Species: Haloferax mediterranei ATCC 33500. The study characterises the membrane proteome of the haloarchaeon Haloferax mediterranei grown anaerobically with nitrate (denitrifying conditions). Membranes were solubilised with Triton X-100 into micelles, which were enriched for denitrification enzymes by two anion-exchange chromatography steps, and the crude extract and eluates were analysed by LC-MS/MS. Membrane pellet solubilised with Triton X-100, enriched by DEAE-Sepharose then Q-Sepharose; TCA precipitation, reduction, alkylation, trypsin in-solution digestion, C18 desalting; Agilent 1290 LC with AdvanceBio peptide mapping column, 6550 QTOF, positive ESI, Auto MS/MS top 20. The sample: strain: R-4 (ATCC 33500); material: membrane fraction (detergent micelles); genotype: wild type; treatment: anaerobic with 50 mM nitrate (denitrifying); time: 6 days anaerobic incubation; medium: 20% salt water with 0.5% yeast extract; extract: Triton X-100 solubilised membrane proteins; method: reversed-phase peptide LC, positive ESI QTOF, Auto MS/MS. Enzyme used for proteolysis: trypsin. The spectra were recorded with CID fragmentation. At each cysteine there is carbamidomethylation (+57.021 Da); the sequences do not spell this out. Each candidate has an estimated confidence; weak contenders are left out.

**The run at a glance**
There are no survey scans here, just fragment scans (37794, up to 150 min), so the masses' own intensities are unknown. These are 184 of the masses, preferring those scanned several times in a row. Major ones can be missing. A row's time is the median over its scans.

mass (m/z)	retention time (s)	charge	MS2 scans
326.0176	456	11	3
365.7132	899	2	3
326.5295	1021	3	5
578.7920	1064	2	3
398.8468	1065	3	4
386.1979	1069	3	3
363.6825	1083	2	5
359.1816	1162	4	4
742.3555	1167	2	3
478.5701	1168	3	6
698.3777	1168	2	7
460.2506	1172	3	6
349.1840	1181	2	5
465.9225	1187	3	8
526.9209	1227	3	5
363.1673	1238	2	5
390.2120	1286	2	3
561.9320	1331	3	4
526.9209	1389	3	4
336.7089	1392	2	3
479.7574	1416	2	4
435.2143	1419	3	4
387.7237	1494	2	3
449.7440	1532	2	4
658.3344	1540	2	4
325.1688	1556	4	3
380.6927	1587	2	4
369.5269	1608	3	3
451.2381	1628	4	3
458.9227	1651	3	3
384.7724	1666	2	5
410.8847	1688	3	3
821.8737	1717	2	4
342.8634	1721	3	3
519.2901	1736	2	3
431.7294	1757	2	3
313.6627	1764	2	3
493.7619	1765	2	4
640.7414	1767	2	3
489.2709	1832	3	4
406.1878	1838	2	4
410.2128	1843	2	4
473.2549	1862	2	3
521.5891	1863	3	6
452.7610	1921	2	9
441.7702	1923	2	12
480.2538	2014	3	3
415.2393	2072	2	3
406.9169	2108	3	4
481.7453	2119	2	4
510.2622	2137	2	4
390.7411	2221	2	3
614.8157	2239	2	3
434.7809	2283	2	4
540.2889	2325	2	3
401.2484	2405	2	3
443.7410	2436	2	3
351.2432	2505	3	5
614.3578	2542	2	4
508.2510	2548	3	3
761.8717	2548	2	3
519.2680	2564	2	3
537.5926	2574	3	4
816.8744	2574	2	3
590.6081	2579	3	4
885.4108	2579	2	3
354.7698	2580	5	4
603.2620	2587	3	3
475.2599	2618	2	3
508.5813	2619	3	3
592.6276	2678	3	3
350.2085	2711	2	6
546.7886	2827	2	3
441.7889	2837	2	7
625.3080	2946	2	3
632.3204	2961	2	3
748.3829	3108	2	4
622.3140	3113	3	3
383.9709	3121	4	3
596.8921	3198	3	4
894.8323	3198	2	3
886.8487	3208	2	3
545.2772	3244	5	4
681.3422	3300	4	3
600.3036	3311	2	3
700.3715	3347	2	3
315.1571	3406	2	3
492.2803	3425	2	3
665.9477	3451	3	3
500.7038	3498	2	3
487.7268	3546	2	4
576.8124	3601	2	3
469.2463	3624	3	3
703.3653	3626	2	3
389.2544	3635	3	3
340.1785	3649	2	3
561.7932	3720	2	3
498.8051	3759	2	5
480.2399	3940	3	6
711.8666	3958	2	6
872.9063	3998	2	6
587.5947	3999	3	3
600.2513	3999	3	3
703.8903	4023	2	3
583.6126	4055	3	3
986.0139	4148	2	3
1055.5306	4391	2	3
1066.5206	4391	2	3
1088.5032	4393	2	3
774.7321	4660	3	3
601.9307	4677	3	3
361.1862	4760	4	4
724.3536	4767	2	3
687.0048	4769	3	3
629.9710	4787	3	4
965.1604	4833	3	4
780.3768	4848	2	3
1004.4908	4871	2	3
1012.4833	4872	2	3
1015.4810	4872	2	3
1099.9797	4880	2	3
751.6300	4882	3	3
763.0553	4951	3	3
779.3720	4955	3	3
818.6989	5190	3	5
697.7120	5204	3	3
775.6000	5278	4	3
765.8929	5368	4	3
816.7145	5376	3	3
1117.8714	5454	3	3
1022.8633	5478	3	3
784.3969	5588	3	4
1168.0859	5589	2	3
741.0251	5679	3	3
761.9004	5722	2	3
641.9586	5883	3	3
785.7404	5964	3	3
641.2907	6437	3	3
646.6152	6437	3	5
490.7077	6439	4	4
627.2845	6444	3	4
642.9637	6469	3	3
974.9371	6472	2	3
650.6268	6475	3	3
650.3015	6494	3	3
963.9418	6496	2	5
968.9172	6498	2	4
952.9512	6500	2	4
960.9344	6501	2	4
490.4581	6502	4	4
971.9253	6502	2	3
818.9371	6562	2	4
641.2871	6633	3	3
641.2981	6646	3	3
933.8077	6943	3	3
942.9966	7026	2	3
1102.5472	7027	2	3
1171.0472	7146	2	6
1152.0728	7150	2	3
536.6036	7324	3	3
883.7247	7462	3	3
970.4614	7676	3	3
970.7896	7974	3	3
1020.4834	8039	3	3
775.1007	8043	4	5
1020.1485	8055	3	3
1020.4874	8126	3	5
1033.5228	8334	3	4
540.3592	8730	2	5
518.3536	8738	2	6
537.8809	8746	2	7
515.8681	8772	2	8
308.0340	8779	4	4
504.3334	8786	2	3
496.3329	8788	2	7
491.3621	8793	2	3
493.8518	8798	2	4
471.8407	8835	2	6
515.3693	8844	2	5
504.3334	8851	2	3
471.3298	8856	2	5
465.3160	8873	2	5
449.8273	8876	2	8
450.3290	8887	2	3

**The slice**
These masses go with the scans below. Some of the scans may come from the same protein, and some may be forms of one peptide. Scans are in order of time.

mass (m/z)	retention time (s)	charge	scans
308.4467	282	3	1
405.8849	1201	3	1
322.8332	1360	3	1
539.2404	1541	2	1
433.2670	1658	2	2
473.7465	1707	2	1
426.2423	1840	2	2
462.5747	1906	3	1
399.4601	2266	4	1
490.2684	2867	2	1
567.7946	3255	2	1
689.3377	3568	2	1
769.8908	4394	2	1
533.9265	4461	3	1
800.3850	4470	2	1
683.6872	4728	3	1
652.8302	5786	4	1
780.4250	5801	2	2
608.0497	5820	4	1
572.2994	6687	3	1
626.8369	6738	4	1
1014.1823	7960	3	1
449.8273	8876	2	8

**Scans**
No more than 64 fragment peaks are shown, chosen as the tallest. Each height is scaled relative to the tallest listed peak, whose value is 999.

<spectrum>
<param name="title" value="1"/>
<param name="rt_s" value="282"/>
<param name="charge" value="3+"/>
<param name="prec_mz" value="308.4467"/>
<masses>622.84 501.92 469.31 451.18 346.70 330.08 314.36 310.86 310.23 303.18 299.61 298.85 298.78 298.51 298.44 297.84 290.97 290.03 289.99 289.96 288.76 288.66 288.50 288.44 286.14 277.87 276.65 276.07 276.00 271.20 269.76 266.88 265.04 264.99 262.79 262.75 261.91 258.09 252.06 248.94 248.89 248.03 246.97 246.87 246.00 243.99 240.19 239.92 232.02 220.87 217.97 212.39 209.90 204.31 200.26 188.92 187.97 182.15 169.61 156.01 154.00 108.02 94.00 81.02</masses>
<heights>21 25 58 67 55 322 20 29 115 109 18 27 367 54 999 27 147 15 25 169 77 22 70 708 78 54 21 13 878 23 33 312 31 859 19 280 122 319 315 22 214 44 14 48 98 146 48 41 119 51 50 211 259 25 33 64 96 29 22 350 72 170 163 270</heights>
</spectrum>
Annotation: nothing assigned
Proposed peptide: no reliable match

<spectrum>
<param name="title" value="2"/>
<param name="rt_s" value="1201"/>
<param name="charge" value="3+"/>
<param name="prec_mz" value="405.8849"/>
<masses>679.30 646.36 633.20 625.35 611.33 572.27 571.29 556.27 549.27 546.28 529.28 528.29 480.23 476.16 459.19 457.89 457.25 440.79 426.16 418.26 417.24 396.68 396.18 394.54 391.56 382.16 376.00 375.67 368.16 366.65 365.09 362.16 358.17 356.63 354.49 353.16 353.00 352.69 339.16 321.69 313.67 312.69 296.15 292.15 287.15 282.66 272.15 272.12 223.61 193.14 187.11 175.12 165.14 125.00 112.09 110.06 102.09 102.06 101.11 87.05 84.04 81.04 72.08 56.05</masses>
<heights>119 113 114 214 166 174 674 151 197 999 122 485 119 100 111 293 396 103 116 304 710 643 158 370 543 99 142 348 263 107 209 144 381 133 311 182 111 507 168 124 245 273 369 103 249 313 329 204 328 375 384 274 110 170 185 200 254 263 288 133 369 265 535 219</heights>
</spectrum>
Annotation: y1 at 175.12, y3 at 417.24, y4 at 546.28, b3 at 457.25, b4 at 571.29, Imm-V at 72.08, Imm-E-18 at 84.04, Imm-N at 87.05, Imm-E at 102.06, Imm-R-17 at 112.09
Proposed peptide: RK(carb)ENVEIER
Chance of being right: 85%
Close rivals: none

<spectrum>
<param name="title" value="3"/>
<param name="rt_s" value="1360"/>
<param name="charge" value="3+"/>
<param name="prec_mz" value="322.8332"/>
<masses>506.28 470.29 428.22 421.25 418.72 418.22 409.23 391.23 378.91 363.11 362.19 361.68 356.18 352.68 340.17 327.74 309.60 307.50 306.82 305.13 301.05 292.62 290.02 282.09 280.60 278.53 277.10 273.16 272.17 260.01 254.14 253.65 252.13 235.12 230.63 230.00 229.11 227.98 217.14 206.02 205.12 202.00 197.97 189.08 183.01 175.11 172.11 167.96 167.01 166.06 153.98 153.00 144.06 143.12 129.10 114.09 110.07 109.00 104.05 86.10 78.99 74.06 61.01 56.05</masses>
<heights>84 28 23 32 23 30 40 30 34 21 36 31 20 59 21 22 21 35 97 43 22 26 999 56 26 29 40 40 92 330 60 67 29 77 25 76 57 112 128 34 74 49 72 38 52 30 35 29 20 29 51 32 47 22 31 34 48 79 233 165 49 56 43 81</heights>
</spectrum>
Annotation: y2 at 272.17, y3 at 409.23, y3^2 at 205.12, y4 at 506.28, y4^2 at 253.65, y6^2 at 361.68, y7^2 at 418.22, y6-18^2 at 352.68, a2 at 217.14, Imm-L/I at 86.10, Imm-M at 104.05, Imm-H at 110.07
Proposed peptide: MIDTPHPR
Chance of being right: 98%
Close rivals: none

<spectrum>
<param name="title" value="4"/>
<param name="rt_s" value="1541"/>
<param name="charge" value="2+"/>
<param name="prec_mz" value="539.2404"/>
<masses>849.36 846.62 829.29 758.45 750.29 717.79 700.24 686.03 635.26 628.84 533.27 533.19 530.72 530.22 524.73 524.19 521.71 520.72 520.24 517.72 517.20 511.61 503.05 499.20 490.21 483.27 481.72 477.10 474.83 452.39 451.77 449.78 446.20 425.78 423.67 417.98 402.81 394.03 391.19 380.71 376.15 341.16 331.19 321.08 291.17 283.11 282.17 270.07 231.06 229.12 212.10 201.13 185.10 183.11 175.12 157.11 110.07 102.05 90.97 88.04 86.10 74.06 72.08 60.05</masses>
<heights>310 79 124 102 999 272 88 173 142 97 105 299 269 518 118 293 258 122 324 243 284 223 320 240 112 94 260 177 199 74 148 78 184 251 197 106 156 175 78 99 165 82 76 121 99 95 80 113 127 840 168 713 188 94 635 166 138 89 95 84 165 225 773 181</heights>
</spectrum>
Annotation: y1 at 175.12, y3 at 391.19, y4 at 520.24, y5 at 635.26, y6 at 750.29, y7 at 849.36, y8^2 at 481.72, b2 at 229.12, y1-18 at 157.11, a2 at 201.13, precursor-18^2 at 530.22, precursor-17^2 at 530.72, Imm-V at 72.08, Imm-L/I at 86.10
Proposed peptide: DLVDDETDR
Chance of being right: 99%
Close rivals: none

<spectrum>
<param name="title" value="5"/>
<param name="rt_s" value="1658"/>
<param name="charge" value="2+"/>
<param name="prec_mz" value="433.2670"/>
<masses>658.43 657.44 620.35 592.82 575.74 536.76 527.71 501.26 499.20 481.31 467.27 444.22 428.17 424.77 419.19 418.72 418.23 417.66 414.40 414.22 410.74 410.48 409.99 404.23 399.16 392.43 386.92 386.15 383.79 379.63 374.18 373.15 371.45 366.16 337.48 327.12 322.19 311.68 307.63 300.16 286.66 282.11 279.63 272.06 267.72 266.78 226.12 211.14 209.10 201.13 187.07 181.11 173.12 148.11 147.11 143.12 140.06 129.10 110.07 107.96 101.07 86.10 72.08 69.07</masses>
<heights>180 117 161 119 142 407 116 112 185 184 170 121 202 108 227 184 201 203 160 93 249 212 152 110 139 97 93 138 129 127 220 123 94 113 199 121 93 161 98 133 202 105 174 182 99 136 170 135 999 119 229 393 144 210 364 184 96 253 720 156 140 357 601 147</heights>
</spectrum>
Annotation: y1 at 147.11, y6 at 657.44, b2 at 209.10, b3 at 322.19, b6 at 620.35, a2 at 181.11, Imm-V at 72.08, Imm-L/I at 86.10, Imm-H at 110.07
Proposed peptide: HALLNAVK
Chance of being right: 95%
Close rivals: none

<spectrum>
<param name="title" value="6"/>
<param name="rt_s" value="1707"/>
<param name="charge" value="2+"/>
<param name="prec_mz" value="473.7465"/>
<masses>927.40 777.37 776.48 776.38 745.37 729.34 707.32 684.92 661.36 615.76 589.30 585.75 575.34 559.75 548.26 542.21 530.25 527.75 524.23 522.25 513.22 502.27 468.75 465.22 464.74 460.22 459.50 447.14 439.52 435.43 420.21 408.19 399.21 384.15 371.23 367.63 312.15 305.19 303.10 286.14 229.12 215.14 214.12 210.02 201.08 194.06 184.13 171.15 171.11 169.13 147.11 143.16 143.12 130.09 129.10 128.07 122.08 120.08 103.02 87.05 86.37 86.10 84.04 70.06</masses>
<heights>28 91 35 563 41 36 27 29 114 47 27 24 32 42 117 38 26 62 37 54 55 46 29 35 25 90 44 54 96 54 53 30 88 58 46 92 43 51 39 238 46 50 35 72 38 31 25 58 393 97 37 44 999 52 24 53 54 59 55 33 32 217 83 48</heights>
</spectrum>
Annotation: y3 at 305.19, y4 at 420.21, y5 at 548.26, y6 at 661.36, y7 at 776.38, b2 at 171.11, b3 at 286.14, b7 at 729.34, y1-18 at 129.10, y1-17 at 130.09, y5-18 at 530.25, a2 at 143.12, precursor-18^2 at 464.74, Imm-L/I at 86.10
Proposed peptide: GIDLQDSAK
Chance of being right: 99%
Close rivals: none

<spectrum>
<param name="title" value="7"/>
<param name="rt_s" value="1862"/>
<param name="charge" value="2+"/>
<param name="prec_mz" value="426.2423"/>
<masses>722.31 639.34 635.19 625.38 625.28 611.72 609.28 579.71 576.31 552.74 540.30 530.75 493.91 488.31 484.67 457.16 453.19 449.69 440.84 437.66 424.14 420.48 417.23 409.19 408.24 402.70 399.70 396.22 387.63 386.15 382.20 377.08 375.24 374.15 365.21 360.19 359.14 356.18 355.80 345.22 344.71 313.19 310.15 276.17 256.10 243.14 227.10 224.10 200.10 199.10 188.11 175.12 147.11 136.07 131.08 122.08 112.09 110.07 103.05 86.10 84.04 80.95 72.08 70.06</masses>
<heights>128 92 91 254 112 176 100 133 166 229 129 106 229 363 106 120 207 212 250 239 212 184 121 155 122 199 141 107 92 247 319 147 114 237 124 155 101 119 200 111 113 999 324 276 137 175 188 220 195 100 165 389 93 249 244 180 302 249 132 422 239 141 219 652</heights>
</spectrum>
Annotation: y1 at 175.12, y3 at 375.24, y4 at 488.31, b5 at 576.31, y6-17^2 at 382.20, precursor-18^2 at 417.23, Imm-V at 72.08, Imm-L/I at 86.10, Imm-R-17 at 112.09, Imm-Y at 136.07
Proposed peptide: AYEIVTR
Chance of being right: 30%
Close rivals: none

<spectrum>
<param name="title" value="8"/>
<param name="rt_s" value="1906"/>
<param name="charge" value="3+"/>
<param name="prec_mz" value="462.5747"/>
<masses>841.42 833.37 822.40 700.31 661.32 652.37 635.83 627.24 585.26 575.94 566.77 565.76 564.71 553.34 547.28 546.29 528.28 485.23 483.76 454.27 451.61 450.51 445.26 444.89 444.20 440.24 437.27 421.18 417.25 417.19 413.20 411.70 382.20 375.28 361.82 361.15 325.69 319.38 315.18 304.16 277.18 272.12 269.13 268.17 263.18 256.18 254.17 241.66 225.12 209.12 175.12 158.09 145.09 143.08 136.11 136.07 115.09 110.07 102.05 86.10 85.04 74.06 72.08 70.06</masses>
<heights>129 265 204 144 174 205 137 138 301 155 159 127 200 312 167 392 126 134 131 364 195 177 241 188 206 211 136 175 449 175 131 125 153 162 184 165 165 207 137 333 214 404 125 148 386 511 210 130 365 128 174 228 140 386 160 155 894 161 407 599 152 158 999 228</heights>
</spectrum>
Annotation: y1 at 175.12, y2 at 304.16, y3 at 417.25, y3^2 at 209.12, y4 at 546.29, y5 at 661.32, y7 at 833.37, y7^2 at 417.19, y10^2 at 565.76, b2 at 256.18, b4 at 454.27, b5 at 553.34, b5^2 at 277.18, b9^2 at 485.23, y4-18 at 528.28, b5-18^2 at 268.17, b6-18^2 at 325.69, b8-18 at 822.40, b8-18^2 at 411.70, int PTVDGD at 585.26, Imm-P at 70.06, Imm-V at 72.08, Imm-L/I at 86.10, Imm-E at 102.05
Proposed peptide: VRPTVDGDELER
Chance of being right: 99%
Close rivals: none

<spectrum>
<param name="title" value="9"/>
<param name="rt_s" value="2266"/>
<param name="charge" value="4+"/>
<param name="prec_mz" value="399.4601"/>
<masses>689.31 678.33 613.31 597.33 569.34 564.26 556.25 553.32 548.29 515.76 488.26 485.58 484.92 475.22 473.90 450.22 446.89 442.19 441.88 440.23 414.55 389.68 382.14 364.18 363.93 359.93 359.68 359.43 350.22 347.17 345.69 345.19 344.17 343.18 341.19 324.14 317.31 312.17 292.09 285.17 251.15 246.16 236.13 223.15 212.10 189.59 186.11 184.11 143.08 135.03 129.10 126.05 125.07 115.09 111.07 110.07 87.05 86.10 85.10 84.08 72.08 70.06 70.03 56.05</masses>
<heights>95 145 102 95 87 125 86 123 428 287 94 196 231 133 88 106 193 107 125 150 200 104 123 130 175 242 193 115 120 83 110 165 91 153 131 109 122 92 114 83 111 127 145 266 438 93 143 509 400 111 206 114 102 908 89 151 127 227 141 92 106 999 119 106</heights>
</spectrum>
Annotation: y2 at 246.16, y4 at 440.23, y5 at 553.32, y6^2 at 345.69, y9^2 at 515.76, y11^3 at 414.55, y12^2 at 678.33, y13^3 at 484.92, b2 at 143.08, b2-18 at 125.07, a2 at 115.09, int PNGPWH at 689.31, Imm-P at 70.06, Imm-L/I at 86.10, Imm-N at 87.05, Imm-H at 110.07
Proposed peptide: AAPNPNGPWHLGHAR
Chance of being right: 90%
Close rivals: none

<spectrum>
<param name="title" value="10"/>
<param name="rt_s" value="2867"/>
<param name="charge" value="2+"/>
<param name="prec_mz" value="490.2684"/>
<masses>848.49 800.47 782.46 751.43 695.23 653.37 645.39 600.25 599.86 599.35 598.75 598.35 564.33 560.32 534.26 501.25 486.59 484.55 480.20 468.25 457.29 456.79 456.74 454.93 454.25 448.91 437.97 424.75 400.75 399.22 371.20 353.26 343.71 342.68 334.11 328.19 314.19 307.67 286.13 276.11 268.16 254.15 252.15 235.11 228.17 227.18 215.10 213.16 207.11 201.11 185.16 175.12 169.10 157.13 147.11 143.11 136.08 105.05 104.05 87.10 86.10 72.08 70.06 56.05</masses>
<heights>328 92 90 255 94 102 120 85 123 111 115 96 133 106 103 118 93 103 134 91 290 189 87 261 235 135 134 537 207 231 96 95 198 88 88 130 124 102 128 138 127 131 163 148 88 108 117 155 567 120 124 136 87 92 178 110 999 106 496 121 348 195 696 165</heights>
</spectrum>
Annotation: y1 at 147.11, y4 at 468.25, y7 at 751.43, y8 at 848.49, y8^2 at 424.75, a2 at 201.11, Imm-P at 70.06, Imm-V at 72.08, Imm-L/I at 86.10, Imm-M at 104.05, Imm-Y at 136.08, Imm-M+i at 105.05
Proposed peptide: MPAVIGTYK
Chance of being right: 95%
Close rivals: none

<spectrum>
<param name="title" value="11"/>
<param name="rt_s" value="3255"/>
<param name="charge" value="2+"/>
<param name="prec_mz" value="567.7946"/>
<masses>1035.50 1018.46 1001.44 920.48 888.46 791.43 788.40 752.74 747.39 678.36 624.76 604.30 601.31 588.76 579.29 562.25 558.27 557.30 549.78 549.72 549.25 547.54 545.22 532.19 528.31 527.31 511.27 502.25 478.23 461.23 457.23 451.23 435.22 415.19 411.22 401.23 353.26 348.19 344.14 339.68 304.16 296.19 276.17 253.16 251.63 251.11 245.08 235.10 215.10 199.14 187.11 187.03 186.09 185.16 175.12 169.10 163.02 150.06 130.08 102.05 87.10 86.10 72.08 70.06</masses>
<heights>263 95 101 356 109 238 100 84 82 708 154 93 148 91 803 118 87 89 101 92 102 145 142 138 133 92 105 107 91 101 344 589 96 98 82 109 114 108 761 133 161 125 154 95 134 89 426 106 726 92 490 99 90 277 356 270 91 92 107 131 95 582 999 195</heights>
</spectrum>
Annotation: y1 at 175.12, y2 at 304.16, y3 at 451.23, y4 at 579.29, y5 at 678.36, y5^2 at 339.68, y6 at 791.43, y7 at 920.48, y8 at 1035.50, b2 at 215.10, b3 at 344.14, b4 at 457.23, y4-17 at 562.25, a2 at 187.11, int DE at 245.08, Imm-V at 72.08, Imm-L/I at 86.10, Imm-E at 102.05
Proposed peptide: VDELVQFER
Chance of being right: 99%
Close rivals: none

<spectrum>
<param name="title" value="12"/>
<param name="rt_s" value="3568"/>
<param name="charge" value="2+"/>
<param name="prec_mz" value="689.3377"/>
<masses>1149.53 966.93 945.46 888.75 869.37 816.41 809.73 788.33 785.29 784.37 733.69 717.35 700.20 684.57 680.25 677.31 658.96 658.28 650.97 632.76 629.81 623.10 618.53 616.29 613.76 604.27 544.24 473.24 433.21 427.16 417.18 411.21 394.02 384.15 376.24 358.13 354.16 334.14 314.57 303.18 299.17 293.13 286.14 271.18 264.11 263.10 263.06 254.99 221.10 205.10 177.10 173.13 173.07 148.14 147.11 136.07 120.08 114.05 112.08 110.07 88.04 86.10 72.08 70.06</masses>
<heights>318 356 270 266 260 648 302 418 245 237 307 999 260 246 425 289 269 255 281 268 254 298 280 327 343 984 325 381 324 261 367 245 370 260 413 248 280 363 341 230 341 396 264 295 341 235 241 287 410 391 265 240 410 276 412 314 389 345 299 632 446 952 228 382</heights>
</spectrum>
Annotation: y3 at 303.18, y6 at 604.27, y7 at 717.35, y8 at 816.41, y9 at 945.46, y9^2 at 473.24, y11 at 1149.53, b3 at 286.14, b4 at 433.21, y12-17^2 at 616.29, b5-18 at 544.24, int GFE at 334.14, Imm-V at 72.08, Imm-L/I at 86.10, Imm-D at 88.04, Imm-F at 120.08
Proposed peptide: EVGFEVIEGDGAR
Chance of being right: 99%
Close rivals: none

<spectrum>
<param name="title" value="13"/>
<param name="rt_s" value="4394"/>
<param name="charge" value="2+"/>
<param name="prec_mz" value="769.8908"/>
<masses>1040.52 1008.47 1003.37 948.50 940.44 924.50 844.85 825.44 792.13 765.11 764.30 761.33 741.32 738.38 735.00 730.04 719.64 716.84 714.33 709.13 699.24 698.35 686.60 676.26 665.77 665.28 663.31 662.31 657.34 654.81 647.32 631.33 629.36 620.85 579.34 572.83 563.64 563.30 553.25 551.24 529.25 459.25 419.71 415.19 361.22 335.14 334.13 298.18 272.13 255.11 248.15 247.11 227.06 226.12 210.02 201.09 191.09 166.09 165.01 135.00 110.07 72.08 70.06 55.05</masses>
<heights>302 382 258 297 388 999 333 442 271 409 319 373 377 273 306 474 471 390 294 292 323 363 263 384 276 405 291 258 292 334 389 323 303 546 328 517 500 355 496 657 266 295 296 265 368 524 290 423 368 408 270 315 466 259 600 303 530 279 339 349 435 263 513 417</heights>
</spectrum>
Annotation: y5 at 563.30, y7 at 825.44, y8 at 924.50, b7 at 714.33, b2-18 at 227.06, Imm-V at 72.08
Proposed peptide: EDVDGVVYVLDSTK
Chance of being right: 60%
Close rivals: none

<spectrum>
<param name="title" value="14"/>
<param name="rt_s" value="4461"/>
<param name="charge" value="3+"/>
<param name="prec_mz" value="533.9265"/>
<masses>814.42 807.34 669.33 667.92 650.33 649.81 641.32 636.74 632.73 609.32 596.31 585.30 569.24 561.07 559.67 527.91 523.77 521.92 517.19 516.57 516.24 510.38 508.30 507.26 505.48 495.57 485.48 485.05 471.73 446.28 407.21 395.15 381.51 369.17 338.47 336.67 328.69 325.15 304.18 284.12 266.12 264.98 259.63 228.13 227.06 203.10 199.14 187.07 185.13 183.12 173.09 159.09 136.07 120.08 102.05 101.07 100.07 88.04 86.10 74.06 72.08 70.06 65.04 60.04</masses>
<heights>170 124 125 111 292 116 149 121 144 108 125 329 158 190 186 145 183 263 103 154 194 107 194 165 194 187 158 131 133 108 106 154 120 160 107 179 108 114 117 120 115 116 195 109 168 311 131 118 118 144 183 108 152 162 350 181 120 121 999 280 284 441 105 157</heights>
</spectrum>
Annotation: y6^2 at 407.21, y7^2 at 471.73, y10^2 at 585.30, b3-18 at 284.12, a1 at 102.05, a2 at 173.09, precursor-18^3 at 527.91, Imm-V at 72.08, Imm-T at 74.06, Imm-L/I at 86.10
Proposed peptide: EATEGVAEAMHWLR
Chance of being right: 90%
Close rivals: none

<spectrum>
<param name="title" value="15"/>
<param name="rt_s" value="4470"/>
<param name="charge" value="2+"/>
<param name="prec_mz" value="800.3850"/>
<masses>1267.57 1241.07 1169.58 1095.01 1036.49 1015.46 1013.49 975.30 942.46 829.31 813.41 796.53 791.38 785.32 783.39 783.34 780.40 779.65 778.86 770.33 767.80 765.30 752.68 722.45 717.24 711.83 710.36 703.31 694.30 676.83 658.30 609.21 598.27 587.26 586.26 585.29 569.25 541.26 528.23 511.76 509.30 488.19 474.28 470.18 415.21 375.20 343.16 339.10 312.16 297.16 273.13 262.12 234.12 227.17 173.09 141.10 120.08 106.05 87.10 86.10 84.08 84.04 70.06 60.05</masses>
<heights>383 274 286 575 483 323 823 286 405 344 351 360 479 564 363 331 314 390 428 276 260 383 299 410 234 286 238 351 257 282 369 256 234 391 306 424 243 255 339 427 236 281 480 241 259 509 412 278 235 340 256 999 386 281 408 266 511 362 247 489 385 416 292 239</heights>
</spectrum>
Annotation: y3 at 474.28, y6 at 813.41, y7 at 942.46, y8 at 1013.49, y10 at 1169.58, y10^2 at 585.29, b5 at 488.19, b6 at 587.26, b7 at 658.30, b5-18 at 470.18, b6-18 at 569.25, a2 at 173.09, precursor-18^2 at 791.38, Imm-E-18 at 84.04, Imm-L/I at 86.10
Proposed peptide: EATEGVAEAMHWLR
Chance of being right: 90%
Close rivals: none

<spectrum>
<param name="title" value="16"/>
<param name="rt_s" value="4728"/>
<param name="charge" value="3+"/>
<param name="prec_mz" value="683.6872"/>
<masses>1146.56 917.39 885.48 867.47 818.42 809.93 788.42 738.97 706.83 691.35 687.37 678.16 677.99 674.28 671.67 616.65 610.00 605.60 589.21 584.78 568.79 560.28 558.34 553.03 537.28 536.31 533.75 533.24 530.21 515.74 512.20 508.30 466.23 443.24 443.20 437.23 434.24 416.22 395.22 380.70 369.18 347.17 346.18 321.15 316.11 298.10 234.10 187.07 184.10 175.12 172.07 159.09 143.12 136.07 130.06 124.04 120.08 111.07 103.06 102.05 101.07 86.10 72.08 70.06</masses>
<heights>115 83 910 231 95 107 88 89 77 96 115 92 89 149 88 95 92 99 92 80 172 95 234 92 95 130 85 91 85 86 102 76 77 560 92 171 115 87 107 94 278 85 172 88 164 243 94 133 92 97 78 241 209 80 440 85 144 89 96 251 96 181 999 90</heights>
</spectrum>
Annotation: y1 at 175.12, y5 at 558.34, y6 at 687.37, y7 at 788.42, y8 at 885.48, y8^2 at 443.24, y15^2 at 867.47, b3 at 316.11, b5 at 530.21, y8-18^2 at 434.24, b3-18 at 298.10, b5-18 at 512.20, b10-18 at 1146.56, a1 at 102.05, int IHW at 437.23, Imm-P at 70.06, Imm-V at 72.08, Imm-L/I at 86.10, Imm-Q at 101.07, Imm-W at 159.09
Proposed peptide: EGEVDVIHWVPTEGVQVR
Chance of being right: 90%
Close rivals: none

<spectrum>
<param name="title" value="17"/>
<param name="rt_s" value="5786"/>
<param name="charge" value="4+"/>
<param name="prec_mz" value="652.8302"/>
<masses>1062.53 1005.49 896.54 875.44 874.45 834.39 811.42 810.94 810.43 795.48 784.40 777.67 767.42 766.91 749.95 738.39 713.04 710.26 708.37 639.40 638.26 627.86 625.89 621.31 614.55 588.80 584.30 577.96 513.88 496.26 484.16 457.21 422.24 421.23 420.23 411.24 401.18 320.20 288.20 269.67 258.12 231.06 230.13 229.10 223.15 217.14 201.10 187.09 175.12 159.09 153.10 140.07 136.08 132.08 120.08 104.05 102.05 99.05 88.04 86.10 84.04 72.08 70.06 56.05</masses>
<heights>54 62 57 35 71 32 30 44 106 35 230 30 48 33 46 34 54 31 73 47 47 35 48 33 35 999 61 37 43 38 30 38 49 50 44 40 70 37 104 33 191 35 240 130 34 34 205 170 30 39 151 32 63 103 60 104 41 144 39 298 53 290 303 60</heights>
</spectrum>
Annotation: y1 at 175.12, y2 at 288.20, y4^2 at 269.67, y5 at 639.40, y5^2 at 320.20, y7 at 795.48, y8 at 896.54, y13^2 at 738.39, y14^2 at 766.91, y15^2 at 810.43, y16^2 at 874.45, y18^2 at 1005.49, y19^3 at 708.37, y21^3 at 784.40, b2 at 258.12, a2 at 230.13, int PM-28 at 201.10, int PM at 229.10, int DD at 231.06, int PMLD at 457.21, Imm-P at 70.06, Imm-V at 72.08, Imm-Q-17 at 84.04, Imm-L/I at 86.10, Imm-D at 88.04, Imm-M at 104.05, Imm-F at 120.08, Imm-W at 159.09
Proposed peptide: AWPMLDFQSGVDDHLTGVTHIIR
Chance of being right: 99%
Close rivals: none

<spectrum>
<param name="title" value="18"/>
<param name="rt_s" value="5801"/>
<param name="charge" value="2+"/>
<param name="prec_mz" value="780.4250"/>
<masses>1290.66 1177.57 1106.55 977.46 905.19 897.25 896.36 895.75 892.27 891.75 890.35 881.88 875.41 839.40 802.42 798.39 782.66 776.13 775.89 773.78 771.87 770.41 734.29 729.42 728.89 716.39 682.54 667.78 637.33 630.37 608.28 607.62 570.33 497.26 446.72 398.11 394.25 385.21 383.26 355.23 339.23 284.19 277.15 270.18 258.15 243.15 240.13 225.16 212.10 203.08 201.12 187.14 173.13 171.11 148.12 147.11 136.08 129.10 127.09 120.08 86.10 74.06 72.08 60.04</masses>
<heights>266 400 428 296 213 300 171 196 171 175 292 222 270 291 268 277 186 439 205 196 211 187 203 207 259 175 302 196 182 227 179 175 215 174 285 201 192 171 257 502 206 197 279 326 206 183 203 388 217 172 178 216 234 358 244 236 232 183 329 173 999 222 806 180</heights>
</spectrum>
Annotation: y6 at 729.42, y9 at 1106.55, y10 at 1177.57, y11 at 1290.66, b3 at 270.18, b4 at 383.26, b7 at 716.39, y11-17^2 at 637.33, int AVLA at 355.23, Imm-V at 72.08, Imm-L/I at 86.10, Imm-F at 120.08
Proposed peptide: VAVLADFDVLNEVR
Chance of being right: 90%
Close rivals: none

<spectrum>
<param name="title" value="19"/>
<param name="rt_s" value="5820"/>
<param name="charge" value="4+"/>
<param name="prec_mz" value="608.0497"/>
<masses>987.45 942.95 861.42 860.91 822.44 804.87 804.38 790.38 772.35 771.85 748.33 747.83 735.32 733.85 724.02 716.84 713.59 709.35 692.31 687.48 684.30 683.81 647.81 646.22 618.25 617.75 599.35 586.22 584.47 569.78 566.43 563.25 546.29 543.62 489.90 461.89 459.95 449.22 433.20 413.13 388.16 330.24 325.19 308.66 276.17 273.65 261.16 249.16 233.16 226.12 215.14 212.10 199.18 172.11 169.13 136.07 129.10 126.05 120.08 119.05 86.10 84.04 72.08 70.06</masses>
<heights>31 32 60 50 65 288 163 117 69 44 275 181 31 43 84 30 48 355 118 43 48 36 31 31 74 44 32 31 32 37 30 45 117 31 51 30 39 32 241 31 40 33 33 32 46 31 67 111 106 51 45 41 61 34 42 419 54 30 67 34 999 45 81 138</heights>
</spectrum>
Annotation: nothing assigned
Proposed peptide: unknown

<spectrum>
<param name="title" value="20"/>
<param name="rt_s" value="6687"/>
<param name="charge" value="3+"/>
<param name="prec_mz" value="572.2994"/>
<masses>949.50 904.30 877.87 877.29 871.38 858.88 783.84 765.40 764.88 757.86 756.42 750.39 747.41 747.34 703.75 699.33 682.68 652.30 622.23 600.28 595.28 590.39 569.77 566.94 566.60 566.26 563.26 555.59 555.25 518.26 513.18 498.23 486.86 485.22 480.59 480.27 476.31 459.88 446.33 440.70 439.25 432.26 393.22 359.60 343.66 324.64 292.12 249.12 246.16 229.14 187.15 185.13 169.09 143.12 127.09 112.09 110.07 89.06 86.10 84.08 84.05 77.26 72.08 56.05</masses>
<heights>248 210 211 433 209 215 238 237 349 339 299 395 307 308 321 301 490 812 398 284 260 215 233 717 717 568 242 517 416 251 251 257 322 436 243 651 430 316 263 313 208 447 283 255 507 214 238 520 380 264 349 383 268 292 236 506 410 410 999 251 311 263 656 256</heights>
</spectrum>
Annotation: nothing assigned
Proposed peptide: no peptide assigned

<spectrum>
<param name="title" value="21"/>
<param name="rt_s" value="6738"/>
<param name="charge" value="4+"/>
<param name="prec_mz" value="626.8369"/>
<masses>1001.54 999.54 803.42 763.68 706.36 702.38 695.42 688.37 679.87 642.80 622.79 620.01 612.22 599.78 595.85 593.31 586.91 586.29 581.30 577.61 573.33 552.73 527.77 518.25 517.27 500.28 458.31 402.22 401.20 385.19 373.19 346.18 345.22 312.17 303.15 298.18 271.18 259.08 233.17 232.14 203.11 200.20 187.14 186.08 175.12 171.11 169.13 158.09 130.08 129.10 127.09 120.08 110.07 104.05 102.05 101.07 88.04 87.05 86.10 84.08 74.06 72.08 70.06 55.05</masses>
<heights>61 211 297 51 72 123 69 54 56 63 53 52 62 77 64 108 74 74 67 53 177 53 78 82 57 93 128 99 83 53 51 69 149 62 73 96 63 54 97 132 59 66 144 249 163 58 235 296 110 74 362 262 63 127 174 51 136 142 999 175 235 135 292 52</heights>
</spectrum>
Annotation: nothing assigned
Proposed peptide: no confident match

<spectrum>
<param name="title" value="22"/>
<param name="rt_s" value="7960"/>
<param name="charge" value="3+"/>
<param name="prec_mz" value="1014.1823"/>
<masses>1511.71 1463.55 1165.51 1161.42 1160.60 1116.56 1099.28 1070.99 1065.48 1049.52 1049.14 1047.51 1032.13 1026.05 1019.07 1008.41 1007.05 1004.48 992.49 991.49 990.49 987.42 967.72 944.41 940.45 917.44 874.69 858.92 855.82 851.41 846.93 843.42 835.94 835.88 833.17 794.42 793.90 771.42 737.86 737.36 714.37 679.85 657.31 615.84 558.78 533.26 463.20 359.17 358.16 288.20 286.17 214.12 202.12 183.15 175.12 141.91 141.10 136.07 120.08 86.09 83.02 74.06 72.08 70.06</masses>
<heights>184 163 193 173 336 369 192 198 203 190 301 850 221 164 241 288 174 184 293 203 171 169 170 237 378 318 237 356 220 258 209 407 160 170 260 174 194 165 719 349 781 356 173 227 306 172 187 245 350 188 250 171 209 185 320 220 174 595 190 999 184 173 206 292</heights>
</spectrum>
Annotation: y1 at 175.12, y2 at 288.20, y6 at 714.37, y7 at 843.42, y8 at 990.49, y9 at 1047.51, y10 at 1160.60, b10 at 1116.56, b10^2 at 558.78, b12^2 at 679.85, b13^2 at 737.36, b14^2 at 793.90, int LTA at 286.17, int LED at 358.16, Imm-P at 70.06, Imm-T at 74.06, Imm-L/I at 86.09, Imm-F at 120.08, Imm-Y at 136.07, b13^2+i at 737.86, y8+i at 991.49, y8+2i at 992.49
Proposed peptide: RPDLTAYDAILEDIEYLGFEPDDVIR picked at isotope +2
Chance of being right: 90%
Close rivals: none

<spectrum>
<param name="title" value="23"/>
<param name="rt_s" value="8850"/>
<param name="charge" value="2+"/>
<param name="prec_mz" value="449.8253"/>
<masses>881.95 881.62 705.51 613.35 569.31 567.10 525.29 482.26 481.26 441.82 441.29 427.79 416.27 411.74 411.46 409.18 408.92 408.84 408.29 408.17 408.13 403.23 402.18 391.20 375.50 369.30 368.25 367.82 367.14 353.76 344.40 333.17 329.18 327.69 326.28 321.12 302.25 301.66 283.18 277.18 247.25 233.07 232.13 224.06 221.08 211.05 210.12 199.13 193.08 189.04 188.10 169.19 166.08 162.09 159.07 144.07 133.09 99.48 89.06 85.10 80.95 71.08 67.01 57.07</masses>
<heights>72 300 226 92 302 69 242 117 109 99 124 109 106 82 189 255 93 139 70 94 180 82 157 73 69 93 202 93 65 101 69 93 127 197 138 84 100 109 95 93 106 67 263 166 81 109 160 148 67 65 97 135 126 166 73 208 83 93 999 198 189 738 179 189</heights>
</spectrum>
Annotation: nothing assigned
Proposed peptide: unidentified

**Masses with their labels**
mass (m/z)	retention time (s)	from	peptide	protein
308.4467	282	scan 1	unknown	-
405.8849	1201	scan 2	RK(carb)ENVEIER	gbp3
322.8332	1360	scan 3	MIDTPHPR	gltX
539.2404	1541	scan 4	DLVDDETDR	gltX
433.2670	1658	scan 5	HALLNAVK	gltX
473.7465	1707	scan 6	GIDLQDSAK	gltX
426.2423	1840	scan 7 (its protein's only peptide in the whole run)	AYEIVTR (only a guess)	lhr, if the peptide is right (rests on one peptide)
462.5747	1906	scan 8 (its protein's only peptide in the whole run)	VRPTVDGDELER	Uncharacterized protein (I3R3R0) (rests on one peptide)
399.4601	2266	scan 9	AAPNPNGPWHLGHAR	gltX
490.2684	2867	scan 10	MPAVIGTYK	gltX
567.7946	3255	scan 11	VDELVQFER	gltX
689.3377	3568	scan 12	EVGFEVIEGDGAR	trkA
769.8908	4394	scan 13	EDVDGVVYVLDSTK (uncertain)	gbp3, if the peptide is right
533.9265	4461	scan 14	EATEGVAEAMHWLR	gbp3
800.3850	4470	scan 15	EATEGVAEAMHWLR	gbp3
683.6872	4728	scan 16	EGEVDVIHWVPTEGVQVR	gltX
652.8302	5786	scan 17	AWPMLDFQSGVDDHLTGVTHIIR	gltX
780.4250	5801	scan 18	VAVLADFDVLNEVR	trkA
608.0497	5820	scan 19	unknown	-
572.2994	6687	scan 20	unknown	-
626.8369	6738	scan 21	unknown	-
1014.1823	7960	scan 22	RPDLTAYDAILEDIEYLGFEPDDVIR picked at isotope +2	gltX
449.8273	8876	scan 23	probably an ethoxylated polymer, in a series 44.026 Da apart in neutral mass	-

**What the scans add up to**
- Scans 2, 14 and 15: 2 peptides of GTP-binding protein (gbp3, I3R8Y6). These scans cover residues 68-76 and 116-129 of its 213 residues. Scan 13 may belong here too.
- Scans 3, 4, 5, 6, 9, 10, 11, 16, 17 and 22: 10 peptides of Glutamate--tRNA ligase (gltX, I3R853). These scans cover residues 16-23, 112-135, 155-180, 271-278, 286-317, 413-421, 503-520 and 541-549 of its 570 residues.
- Scans 12 and 18: 2 peptides of Potassium transporter Trk (trkA, I3R6U6). These scans cover residues 41-53 and 199-212 of its 227 residues.